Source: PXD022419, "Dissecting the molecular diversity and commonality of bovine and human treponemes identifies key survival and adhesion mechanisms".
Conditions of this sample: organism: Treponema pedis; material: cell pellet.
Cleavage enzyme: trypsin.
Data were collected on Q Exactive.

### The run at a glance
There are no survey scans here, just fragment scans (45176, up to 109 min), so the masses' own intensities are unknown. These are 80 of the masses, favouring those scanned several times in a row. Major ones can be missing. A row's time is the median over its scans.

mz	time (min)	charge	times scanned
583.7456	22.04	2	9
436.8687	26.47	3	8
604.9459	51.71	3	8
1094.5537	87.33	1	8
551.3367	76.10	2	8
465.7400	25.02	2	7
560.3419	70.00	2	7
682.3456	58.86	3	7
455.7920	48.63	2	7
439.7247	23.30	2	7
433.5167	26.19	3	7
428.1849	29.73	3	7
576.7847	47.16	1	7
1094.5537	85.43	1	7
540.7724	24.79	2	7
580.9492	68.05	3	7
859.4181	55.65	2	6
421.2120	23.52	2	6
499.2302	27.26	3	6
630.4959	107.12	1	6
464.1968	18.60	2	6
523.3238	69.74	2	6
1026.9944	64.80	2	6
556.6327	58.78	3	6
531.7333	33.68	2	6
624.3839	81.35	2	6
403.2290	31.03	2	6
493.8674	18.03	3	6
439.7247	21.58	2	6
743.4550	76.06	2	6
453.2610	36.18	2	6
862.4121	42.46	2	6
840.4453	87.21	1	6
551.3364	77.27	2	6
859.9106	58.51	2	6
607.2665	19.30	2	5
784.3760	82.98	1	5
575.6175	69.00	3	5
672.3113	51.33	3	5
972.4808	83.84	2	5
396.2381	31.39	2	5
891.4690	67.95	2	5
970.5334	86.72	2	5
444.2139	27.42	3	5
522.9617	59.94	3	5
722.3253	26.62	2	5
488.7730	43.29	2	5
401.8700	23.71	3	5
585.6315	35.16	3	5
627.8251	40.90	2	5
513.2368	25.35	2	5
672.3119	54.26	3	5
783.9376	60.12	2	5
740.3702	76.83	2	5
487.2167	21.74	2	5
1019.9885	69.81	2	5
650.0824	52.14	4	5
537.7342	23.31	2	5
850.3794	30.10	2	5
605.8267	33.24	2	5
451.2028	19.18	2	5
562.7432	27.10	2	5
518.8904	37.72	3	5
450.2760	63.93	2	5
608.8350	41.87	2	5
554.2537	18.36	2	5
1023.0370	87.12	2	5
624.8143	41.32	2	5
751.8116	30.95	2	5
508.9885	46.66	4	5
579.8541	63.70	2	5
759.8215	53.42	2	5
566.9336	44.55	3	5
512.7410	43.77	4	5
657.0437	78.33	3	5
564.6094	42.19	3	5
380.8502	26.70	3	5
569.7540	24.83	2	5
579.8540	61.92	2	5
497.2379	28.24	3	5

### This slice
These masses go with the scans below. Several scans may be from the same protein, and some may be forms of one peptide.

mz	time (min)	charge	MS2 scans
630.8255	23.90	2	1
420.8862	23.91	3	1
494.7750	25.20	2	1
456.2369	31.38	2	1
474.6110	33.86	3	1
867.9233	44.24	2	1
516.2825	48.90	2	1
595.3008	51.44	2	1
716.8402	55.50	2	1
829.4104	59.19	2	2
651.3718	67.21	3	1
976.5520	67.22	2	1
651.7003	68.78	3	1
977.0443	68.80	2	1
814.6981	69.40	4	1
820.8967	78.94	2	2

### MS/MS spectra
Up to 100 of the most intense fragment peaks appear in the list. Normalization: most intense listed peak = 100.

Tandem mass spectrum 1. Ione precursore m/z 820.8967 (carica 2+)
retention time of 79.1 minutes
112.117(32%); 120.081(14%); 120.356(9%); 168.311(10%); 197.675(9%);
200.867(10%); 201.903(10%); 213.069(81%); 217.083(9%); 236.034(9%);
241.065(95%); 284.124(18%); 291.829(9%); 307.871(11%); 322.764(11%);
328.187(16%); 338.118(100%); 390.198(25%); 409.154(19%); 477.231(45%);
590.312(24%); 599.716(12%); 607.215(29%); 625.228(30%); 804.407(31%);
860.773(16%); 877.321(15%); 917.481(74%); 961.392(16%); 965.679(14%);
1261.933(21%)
Rank 1: C(pyrocam)PPADTVIDVLSGGEK, 0.75
Explained peaks:
213.069: a2
217.083: internal DT
241.065: b2
284.124: internal PAD
328.187: internal VID
338.118: b3
390.198: y4
409.154: b4
477.231: y5
590.312: y6
607.215: b6-H2O
625.228: b6
804.407: y8
917.481: y9

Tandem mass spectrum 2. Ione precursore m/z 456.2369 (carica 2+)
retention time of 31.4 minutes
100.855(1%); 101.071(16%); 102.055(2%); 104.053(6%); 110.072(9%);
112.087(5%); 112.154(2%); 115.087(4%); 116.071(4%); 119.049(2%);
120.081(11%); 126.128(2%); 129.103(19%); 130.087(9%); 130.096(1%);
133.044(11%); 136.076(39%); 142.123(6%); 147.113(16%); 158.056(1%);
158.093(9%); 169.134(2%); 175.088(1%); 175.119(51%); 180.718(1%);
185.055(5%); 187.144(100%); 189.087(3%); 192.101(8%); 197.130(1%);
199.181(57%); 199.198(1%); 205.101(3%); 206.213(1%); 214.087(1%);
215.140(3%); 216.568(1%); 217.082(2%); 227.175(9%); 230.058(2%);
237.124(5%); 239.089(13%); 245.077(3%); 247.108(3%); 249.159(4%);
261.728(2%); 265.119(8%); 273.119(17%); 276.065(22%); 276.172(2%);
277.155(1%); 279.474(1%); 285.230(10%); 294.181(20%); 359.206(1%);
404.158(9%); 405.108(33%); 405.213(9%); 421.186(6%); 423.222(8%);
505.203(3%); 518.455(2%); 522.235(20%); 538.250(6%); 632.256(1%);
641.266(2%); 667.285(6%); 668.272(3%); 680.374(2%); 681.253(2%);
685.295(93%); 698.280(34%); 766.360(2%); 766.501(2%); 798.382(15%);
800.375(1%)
Rank 1: IIYTMDR, 0.95
Explained peaks:
104.053: immonium M
112.087: immonium R-NH3
136.076: immonium Y
158.093: y1-NH3
175.119: y1
199.181: a2
227.175: b2
237.124: internal YT-CO
247.108: internal YT-H2O
249.159: internal IY-CO
265.119: internal YT
273.119: y2-NH3
277.155: internal IY
404.158: y3-NH3
421.186: y3
505.203: y4-NH3
522.235: y4
667.285: y5-H2O
668.272: y5-NH3
685.295: y5
798.382: y6

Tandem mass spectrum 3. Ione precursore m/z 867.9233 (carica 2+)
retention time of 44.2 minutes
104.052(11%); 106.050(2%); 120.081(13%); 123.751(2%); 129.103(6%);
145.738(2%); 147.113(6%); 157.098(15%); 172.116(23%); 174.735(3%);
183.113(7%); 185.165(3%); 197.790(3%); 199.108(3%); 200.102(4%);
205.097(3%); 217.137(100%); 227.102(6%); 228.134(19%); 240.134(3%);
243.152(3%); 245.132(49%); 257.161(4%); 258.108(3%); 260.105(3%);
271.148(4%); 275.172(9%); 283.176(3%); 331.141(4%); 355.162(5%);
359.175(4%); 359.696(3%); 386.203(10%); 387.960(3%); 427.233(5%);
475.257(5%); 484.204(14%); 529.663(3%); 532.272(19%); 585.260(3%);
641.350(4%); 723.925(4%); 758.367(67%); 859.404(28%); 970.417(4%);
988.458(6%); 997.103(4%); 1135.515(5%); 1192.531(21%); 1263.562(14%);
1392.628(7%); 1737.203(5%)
Rank 1: MIVGAAGFETPEGAEQK, 0.99
Explained peaks:
104.052: immonium M
120.081: immonium F
129.103: y1-H2O
147.113: y1
157.098: internal VG
199.108: internal TP
200.102: internal GAA
205.097: internal GF
217.137: a2
227.102: internal PE
228.134: internal VGA
245.132: b2
257.161: y2-H2O
258.108: internal EQ
275.172: y2
355.162: internal PEGA
386.203: y3-H2O
475.257: y4
484.204: internal PEGAE
532.272: y5
758.367: y7
859.404: y8
988.458: y9
1135.515: y10
1192.531: y11
1263.562: y12

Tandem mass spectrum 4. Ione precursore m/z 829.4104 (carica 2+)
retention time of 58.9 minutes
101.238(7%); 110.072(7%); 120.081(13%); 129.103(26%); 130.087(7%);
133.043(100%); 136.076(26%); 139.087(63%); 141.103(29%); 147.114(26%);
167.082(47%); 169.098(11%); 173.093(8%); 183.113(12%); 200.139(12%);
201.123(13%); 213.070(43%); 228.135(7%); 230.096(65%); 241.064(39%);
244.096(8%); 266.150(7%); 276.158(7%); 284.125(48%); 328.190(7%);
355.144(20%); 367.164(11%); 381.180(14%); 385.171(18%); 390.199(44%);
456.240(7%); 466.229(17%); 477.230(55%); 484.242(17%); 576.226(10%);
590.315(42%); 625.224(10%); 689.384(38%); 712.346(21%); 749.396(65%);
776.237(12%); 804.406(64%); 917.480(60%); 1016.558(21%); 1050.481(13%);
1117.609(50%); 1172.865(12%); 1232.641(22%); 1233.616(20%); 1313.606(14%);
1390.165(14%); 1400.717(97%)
Rank 1: C(cam)PPADTVIDVLSGGEK, 0.99
Explained peaks:
129.103: y1-H2O
130.087: y1-NH3
133.043: a1
141.103: internal PA-CO
147.114: y1
169.098: internal PA
183.113: internal TV-H2O
201.123: internal TV
230.096: a2
266.150: internal PPA
276.158: y2
284.125: internal PAD
328.190: internal VID
355.144: b3
381.180: internal PPAD
385.171: internal PADT
390.199: y4
477.230: y5
484.242: internal PADTV
590.315: y6
689.384: y7
749.396: y15(2+)
804.406: y8
917.480: y9
1016.558: y10
1050.481: b10-H2O
1117.609: y11
1232.641: y12
1400.717: y14

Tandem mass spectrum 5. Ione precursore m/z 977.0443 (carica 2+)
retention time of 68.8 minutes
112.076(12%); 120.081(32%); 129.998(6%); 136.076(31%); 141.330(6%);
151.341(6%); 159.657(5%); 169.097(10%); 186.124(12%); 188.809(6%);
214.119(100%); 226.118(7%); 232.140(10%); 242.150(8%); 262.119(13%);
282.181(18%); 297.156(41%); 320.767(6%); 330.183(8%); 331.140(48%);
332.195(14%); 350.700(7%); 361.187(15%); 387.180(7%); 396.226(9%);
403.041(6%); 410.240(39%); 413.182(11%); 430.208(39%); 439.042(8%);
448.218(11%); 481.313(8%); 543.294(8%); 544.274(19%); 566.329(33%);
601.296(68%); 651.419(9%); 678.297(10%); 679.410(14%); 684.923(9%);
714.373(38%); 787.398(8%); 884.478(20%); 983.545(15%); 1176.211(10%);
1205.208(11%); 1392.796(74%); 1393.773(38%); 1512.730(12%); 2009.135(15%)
Rank 1: VNFSIPAGAIVGIIGPN(deam)GAGK, 0.98
Explained peaks:
120.081: immonium F
169.097: internal PA
186.124: a2
214.119: b2
226.118: internal PAG
242.150: internal GAI
262.119: internal NF
282.181: internal IPA
297.156: internal PAGA
332.195: y4
361.187: b3
410.240: internal PAGAI
430.208: b4-H2O
448.218: b4
543.294: b5-H2O
544.274: y6
601.296: y7
714.373: y8
884.478: y10
983.545: y11
1392.796: y16

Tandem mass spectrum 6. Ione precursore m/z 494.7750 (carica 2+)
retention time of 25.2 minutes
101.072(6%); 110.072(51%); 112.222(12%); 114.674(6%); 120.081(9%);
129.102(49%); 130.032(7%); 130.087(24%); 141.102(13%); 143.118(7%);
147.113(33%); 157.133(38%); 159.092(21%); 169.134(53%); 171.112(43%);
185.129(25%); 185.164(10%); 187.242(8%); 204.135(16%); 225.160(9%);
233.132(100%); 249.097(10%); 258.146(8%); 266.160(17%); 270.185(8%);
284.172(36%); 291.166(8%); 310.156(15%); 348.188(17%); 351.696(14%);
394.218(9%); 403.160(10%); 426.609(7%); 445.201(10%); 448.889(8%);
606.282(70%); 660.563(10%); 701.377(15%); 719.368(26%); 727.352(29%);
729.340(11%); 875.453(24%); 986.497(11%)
Rank 1: IGVIGSNGSGK, 0.99
Explained peaks:
129.102: y1-H2O
130.087: y1-NH3
143.118: a2
147.113: y1
171.112: b2
204.135: y2
258.146: internal IGS
270.185: b3
291.166: y3
348.188: y4
445.201: y5-NH3
606.282: y7
719.368: y8
875.453: y10

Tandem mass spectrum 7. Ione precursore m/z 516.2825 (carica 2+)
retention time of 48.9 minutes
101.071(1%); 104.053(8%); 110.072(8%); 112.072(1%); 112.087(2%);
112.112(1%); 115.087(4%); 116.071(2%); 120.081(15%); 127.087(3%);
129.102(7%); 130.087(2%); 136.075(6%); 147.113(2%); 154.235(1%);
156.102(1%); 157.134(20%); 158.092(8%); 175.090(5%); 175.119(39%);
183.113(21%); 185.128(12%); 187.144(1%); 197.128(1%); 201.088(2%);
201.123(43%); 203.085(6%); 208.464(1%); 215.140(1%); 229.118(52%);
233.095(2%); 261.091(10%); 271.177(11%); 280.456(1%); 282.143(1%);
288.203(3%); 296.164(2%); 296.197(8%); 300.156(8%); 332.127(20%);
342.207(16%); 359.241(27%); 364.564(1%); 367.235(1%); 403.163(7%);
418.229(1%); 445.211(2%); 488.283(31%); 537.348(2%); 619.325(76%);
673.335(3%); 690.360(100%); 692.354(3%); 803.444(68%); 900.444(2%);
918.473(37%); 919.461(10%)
Rank 1: LDLAMEALR, 0.99
Explained peaks:
104.053: immonium M
112.087: immonium R-NH3
157.134: internal LA-CO
158.092: y1-NH3
175.090: internal AM-CO
175.119: y1
185.128: internal LA
201.088: internal EA
201.123: a2
203.085: internal AM
229.118: b2
233.095: internal ME-CO
261.091: internal ME
271.177: y2-NH3
288.203: y2
300.156: internal DLA
332.127: internal AME
359.241: y3
403.163: internal AMEA
445.211: internal LAME
488.283: y4
619.325: y5
690.360: y6
803.444: y7
918.473: y8

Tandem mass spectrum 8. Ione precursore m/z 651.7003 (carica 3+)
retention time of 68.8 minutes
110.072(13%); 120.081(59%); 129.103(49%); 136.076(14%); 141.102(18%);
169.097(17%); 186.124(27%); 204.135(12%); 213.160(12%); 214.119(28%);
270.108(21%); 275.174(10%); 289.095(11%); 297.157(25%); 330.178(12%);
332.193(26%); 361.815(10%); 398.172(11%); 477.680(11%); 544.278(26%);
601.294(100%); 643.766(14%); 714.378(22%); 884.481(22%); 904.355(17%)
Same neutral mass as scan 5, at another charge and at about the same time. The peaks in common include that scan's b2, y4, y6, y7, y8 and y10.
Rank 1: VNFSIPAGAIVGIIGPN(deam)GAGK, 0.90
Explained peaks:
120.081: immonium F
129.103: y1-H2O
141.102: internal PA-CO
169.097: internal PA
186.124: a2
204.135: y2
213.160: internal IV
214.119: b2
270.108: internal GPN(deam)
275.174: y3
297.157: internal PAGA
332.193: y4
544.278: y6
601.294: y7
714.378: y8
884.481: y10

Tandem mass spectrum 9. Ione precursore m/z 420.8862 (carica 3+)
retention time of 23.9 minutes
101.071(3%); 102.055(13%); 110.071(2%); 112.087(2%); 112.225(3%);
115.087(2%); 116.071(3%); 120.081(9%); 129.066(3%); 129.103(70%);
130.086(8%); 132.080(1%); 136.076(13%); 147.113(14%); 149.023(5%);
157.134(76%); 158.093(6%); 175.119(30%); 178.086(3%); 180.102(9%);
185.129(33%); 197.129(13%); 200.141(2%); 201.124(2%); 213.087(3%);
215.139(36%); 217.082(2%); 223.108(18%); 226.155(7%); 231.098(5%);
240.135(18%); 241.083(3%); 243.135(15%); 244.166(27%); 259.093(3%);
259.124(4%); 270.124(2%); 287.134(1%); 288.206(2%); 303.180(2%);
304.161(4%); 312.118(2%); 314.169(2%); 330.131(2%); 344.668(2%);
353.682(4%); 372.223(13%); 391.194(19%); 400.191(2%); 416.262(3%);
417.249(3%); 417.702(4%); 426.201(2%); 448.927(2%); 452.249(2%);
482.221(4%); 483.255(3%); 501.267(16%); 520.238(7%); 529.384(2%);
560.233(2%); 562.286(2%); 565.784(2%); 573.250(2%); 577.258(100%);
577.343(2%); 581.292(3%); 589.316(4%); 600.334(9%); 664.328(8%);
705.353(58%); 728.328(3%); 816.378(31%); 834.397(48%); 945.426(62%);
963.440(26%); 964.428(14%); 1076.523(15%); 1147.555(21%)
Rank 1: LALEEKGESER, 0.99
Explained peaks:
102.055: immonium E
112.087: immonium R-NH3
157.134: a2
158.093: y1-NH3
175.119: y1
185.129: b2
215.139: internal LE-CO
217.082: internal ES
231.098: internal EE-CO
241.083: internal EE-H2O
243.135: internal LE
259.093: internal EE
287.134: y2-NH3
304.161: y2
314.169: internal ALE
344.668: y6-NH3(2+)
391.194: y3
417.702: y7(2+)
482.221: y8(2+)
520.238: y4
560.233: y5-NH3
577.258: y5
705.353: y6
816.378: y7-H2O
834.397: y7
945.426: y8-H2O
963.440: y8
1076.523: y9
1147.555: y10

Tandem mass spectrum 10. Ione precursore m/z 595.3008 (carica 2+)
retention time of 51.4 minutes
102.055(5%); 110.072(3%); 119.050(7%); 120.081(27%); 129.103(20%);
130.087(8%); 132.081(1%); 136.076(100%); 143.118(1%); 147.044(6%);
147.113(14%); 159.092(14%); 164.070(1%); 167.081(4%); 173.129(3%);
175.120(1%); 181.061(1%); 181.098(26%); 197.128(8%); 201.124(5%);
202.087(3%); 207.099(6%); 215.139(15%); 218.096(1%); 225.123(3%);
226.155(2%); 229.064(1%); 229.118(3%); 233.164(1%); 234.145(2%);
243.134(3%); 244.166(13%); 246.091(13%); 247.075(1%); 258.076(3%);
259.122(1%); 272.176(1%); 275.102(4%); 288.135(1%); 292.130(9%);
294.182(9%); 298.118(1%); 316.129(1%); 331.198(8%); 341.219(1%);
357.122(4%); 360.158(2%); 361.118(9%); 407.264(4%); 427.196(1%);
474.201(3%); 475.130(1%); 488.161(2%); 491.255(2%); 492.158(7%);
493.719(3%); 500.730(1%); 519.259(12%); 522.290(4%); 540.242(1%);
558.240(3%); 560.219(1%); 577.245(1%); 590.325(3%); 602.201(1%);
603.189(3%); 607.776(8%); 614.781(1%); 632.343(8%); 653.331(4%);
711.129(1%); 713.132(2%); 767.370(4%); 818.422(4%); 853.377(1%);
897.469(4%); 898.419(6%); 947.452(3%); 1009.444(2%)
Rank 1: ELEWIGMSPK, 0.99
Explained peaks:
102.055: a1
129.103: y1-H2O
130.087: y1-NH3
147.113: y1
159.092: immonium W
215.139: a2
225.123: b2-H2O
226.155: y2-H2O
243.134: b2
244.166: y2
331.198: y3
519.259: y5
540.242: b4-H2O
632.343: y6
653.331: b5-H2O
818.422: y7
Likely interfering peptide: YQMNMDLFK (2+, m/z 595.27): b2 292.130, y2 294.182, y3 407.264, y4 522.290, y6 767.370, y7 898.419

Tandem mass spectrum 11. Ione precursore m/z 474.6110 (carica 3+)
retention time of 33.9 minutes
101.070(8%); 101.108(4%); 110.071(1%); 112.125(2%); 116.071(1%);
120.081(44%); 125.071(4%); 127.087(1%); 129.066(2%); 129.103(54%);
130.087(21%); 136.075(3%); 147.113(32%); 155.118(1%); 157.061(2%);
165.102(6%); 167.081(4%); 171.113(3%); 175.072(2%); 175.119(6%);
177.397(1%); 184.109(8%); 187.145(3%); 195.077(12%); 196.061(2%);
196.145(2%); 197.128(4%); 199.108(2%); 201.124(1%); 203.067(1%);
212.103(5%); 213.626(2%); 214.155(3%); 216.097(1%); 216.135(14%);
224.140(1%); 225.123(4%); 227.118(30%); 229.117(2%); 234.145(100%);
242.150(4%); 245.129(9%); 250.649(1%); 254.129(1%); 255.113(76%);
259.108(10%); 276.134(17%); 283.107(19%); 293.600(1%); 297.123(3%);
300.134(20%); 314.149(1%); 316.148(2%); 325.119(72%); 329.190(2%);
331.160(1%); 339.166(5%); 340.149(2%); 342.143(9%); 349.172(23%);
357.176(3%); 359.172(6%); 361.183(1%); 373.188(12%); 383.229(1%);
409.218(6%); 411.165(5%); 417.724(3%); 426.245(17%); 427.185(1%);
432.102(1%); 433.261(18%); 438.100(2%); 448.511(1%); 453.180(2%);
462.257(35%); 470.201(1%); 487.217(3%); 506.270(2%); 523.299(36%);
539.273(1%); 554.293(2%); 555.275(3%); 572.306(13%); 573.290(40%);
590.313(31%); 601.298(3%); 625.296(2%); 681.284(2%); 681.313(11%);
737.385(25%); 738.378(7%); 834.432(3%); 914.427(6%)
Rank 1: IKDSQITIPPGPR, 0.35
Explained peaks:
101.070: immonium Q
101.108: immonium K
165.102: y3(2+)
175.119: y1
213.626: y4(2+)
329.190: y3
409.218: y4-NH3
426.245: y4
506.270: y5-NH3
523.299: y5
554.293: b5-H2O
555.275: b5-NH3
572.306: b5
Likely interfering peptide: NPFQLDSK (2+, m/z 474.74): y1 147.113, b2 212.103, y2 234.145, y3 349.172, b3 359.172, y4 462.257, y5 590.313, y6 737.385, y7 834.432

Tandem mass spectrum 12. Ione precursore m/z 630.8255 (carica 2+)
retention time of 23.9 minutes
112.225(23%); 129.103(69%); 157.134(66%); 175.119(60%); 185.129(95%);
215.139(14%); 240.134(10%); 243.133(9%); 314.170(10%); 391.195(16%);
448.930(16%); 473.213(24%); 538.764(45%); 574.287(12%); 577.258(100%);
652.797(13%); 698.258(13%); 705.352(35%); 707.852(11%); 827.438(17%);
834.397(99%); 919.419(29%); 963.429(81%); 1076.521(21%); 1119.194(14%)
The same neutral mass as scan 9, at another charge and at about the same time. The peaks in common include scan 9's b2, y1, y3, y5, y6, y7, y8 and y9.
Rank 1: LALEEKGESER, 0.99
Explained peaks:
157.134: a2
175.119: y1
185.129: b2
215.139: internal LE-CO
243.133: internal LE
314.170: internal ALE
391.195: y3
473.213: y8-H2O(2+)
538.764: y9(2+)
574.287: y10(2+)
577.258: y5
705.352: y6
834.397: y7
963.429: y8
1076.521: y9

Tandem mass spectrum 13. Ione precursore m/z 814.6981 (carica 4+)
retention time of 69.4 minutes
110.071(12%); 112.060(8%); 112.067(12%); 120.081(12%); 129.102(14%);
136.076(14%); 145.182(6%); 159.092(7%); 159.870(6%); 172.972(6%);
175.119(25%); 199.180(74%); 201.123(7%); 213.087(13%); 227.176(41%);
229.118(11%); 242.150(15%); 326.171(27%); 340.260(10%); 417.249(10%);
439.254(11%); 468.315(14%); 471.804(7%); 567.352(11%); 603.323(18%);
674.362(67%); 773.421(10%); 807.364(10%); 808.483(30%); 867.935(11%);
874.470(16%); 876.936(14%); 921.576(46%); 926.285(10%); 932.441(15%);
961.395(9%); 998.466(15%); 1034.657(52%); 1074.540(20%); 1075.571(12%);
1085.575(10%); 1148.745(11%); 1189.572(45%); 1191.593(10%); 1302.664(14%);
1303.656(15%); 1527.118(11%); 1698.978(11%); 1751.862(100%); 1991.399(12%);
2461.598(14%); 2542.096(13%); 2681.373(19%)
Rank 1: LLLQKPDILLLDEPTNHLDAETVAWLER, 0.99
Explained peaks:
110.071: immonium H
159.092: immonium W
175.119: y1
199.180: a2
201.123: internal TV
213.087: internal PD
227.176: b2
229.118: internal DI
242.150: internal LQ
326.171: internal PDI
340.260: b3
417.249: y3
439.254: internal PDIL
468.315: b4
603.323: y4
674.362: y5
773.421: y6
808.483: b7
867.935: y15-NH3(2+)
874.470: y7
921.576: b8
932.441: y16-NH3(2+)
998.466: y17(2+)
1034.657: b9
1074.540: y9
1189.572: y10
1302.664: y11
1303.656: y11 13C
1751.862: y15

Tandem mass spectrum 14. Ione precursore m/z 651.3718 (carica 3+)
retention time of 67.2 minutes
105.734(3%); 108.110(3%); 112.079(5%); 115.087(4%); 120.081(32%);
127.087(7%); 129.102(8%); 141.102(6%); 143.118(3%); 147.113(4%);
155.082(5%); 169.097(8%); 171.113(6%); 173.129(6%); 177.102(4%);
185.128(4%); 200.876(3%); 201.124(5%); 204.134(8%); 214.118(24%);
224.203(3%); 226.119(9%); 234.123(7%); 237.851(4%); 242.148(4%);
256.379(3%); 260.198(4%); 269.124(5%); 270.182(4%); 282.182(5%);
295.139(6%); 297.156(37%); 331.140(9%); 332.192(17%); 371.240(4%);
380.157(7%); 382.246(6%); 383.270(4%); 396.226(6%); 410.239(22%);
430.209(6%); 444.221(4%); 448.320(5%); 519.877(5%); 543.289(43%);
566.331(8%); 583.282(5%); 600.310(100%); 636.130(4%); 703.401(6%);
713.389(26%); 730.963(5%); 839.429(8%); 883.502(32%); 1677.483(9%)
Compared with scan 5, this peptide measures about 0.98 Da lighter. Shared peaks include scan 5's b2 and y4. Shifted by that mass: that scan's y6 to 543.289, y7 to 600.310, y8 to 713.389, y10 to 883.502.
Rank 1: VNFSIPAGAIVGIIGPNGAGK, 0.90
Explained peaks:
120.081: immonium F
127.087: internal GP-CO
129.102: y1-H2O
141.102: internal PA-CO
143.118: internal GI-CO
147.113: y1
155.082: internal GP
169.097: internal PA
171.113: internal GI
173.129: internal SI-CO
185.128: internal AI
201.124: internal SI
204.134: y2
214.118: b2
226.119: internal PAG
242.148: internal GAI
269.124: internal GPN
270.182: internal IVG
282.182: internal IPA
297.156: internal PAGA
332.192: y4
410.239: internal PAGAI
430.209: b4-H2O
543.289: y6
583.282: y7-NH3
600.310: y7
713.389: y8
883.502: y10

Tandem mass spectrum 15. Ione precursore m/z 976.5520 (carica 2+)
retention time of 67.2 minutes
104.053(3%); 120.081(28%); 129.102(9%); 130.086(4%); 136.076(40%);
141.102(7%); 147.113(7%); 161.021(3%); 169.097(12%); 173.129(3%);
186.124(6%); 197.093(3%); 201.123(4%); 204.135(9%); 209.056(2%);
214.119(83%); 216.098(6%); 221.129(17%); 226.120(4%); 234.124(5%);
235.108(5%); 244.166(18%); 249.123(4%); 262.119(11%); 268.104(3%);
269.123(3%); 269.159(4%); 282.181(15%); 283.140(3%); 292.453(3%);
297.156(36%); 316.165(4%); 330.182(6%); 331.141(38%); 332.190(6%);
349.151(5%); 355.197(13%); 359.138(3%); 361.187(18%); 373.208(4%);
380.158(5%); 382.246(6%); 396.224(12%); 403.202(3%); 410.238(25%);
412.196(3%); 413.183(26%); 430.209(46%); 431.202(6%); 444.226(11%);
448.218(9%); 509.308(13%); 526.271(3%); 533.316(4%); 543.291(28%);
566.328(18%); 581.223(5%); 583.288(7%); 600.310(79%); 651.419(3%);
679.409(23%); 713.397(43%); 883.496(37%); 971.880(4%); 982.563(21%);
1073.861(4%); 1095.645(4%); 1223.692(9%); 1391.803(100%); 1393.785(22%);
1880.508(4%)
The same neutral mass as scan 14, at another charge and at about the same time. The peaks in common include that scan's b2, y1, y2, y4, y6, y7, y8 and y10.
Rank 1: VNFSIPAGAIVGIIGPNGAGK, 0.99
Explained peaks:
120.081: immonium F
129.102: y1-H2O
130.086: y1-NH3
141.102: internal PA-CO
147.113: y1
169.097: internal PA
173.129: internal SI-CO
186.124: a2
197.093: b2-NH3
201.123: internal SI
204.135: y2
214.119: b2
226.120: internal PAG
234.124: internal NF-CO
235.108: internal FS
262.119: internal NF
269.123: internal GPN
282.181: internal IPA
297.156: internal PAGA
331.141: internal NFS-H2O
332.190: y4
349.151: internal NFS
361.187: b3
410.238: internal PAGAI
430.209: b4-H2O
448.218: b4
509.308: internal PAGAIV
526.271: y6-NH3
543.291: y6
583.288: y7-NH3
600.310: y7
713.397: y8
883.496: y10
982.563: y11
1095.645: y12
1223.692: y14
1391.803: y16

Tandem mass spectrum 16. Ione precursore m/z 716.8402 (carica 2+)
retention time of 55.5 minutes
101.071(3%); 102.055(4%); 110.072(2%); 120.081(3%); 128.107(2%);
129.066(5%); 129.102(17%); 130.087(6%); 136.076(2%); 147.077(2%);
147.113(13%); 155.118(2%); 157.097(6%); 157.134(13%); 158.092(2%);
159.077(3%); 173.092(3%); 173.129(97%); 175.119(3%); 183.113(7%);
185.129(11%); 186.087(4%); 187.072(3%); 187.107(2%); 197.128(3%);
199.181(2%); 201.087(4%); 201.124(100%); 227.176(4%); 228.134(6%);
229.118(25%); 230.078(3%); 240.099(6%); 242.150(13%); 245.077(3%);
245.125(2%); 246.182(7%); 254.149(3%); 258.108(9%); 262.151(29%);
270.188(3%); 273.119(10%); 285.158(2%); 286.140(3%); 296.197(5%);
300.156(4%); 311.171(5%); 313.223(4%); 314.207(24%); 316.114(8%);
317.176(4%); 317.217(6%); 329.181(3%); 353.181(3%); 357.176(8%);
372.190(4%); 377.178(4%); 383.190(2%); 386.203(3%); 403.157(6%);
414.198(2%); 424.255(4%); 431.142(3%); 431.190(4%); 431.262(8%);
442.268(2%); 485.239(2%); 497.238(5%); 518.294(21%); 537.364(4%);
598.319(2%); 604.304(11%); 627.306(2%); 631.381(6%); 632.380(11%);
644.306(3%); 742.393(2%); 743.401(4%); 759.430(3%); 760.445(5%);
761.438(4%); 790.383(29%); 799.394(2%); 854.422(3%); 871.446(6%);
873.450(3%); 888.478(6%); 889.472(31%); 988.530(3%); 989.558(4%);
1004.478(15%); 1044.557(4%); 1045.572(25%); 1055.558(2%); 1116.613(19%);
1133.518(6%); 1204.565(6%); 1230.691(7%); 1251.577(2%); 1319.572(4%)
Rank 1: LDAEDVWNLDSR, 0.99
Explained peaks:
102.055: immonium E
158.092: y1-NH3
175.119: y1
201.124: a2
229.118: b2
245.125: y2-NH3
262.151: y2
300.156: b3
316.114: internal DAE
377.178: y3
431.142: internal DAED
604.304: y5
790.383: y6
871.446: y7-H2O
1004.478: y8
1133.518: y9
1204.565: y10

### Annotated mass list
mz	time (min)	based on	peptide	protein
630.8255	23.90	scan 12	LALEEKGESER	ettA
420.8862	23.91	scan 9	LALEEKGESER	ettA
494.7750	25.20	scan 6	IGVIGSNGSGK	ettA
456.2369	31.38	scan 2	IIYTMDR	ettA
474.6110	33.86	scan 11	IKDSQITIPPGPR (only a guess)	ettA, if the peptide is right
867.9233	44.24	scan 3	MIVGAAGFETPEGAEQK	ettA
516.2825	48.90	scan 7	LDLAMEALR	ettA
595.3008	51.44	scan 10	ELEWIGMSPK	ettA
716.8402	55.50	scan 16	LDAEDVWNLDSR	ettA
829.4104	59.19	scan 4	C(cam)PPADTVIDVLSGGEK	ettA
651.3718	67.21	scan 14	VNFSIPAGAIVGIIGPNGAGK	ettA
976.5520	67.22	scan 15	VNFSIPAGAIVGIIGPNGAGK	ettA
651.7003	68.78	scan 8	VNFSIPAGAIVGIIGPN(deam)GAGK	ettA
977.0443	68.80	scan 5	VNFSIPAGAIVGIIGPN(deam)GAGK	ettA
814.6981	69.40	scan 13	LLLQKPDILLLDEPTNHLDAETVAWLER	ettA
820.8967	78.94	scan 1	C(pyrocam)PPADTVIDVLSGGEK (uncertain)	ettA, if the peptide is right

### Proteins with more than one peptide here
- Scans 2, 3, 4, 5, 6, 7, 8, 9, 10, 12, 13, 14, 15 and 16: 10 peptides of Energy-dependent translational throttle protein EttA (ettA, S5ZVB3, Treponema pedis). These scans cover residues 10-16, 40-50, 137-173, 181-208, 260-270, 277-286, 347-367 and 373-389 of its 582 residues. Scans 1 and 11 may belong here too.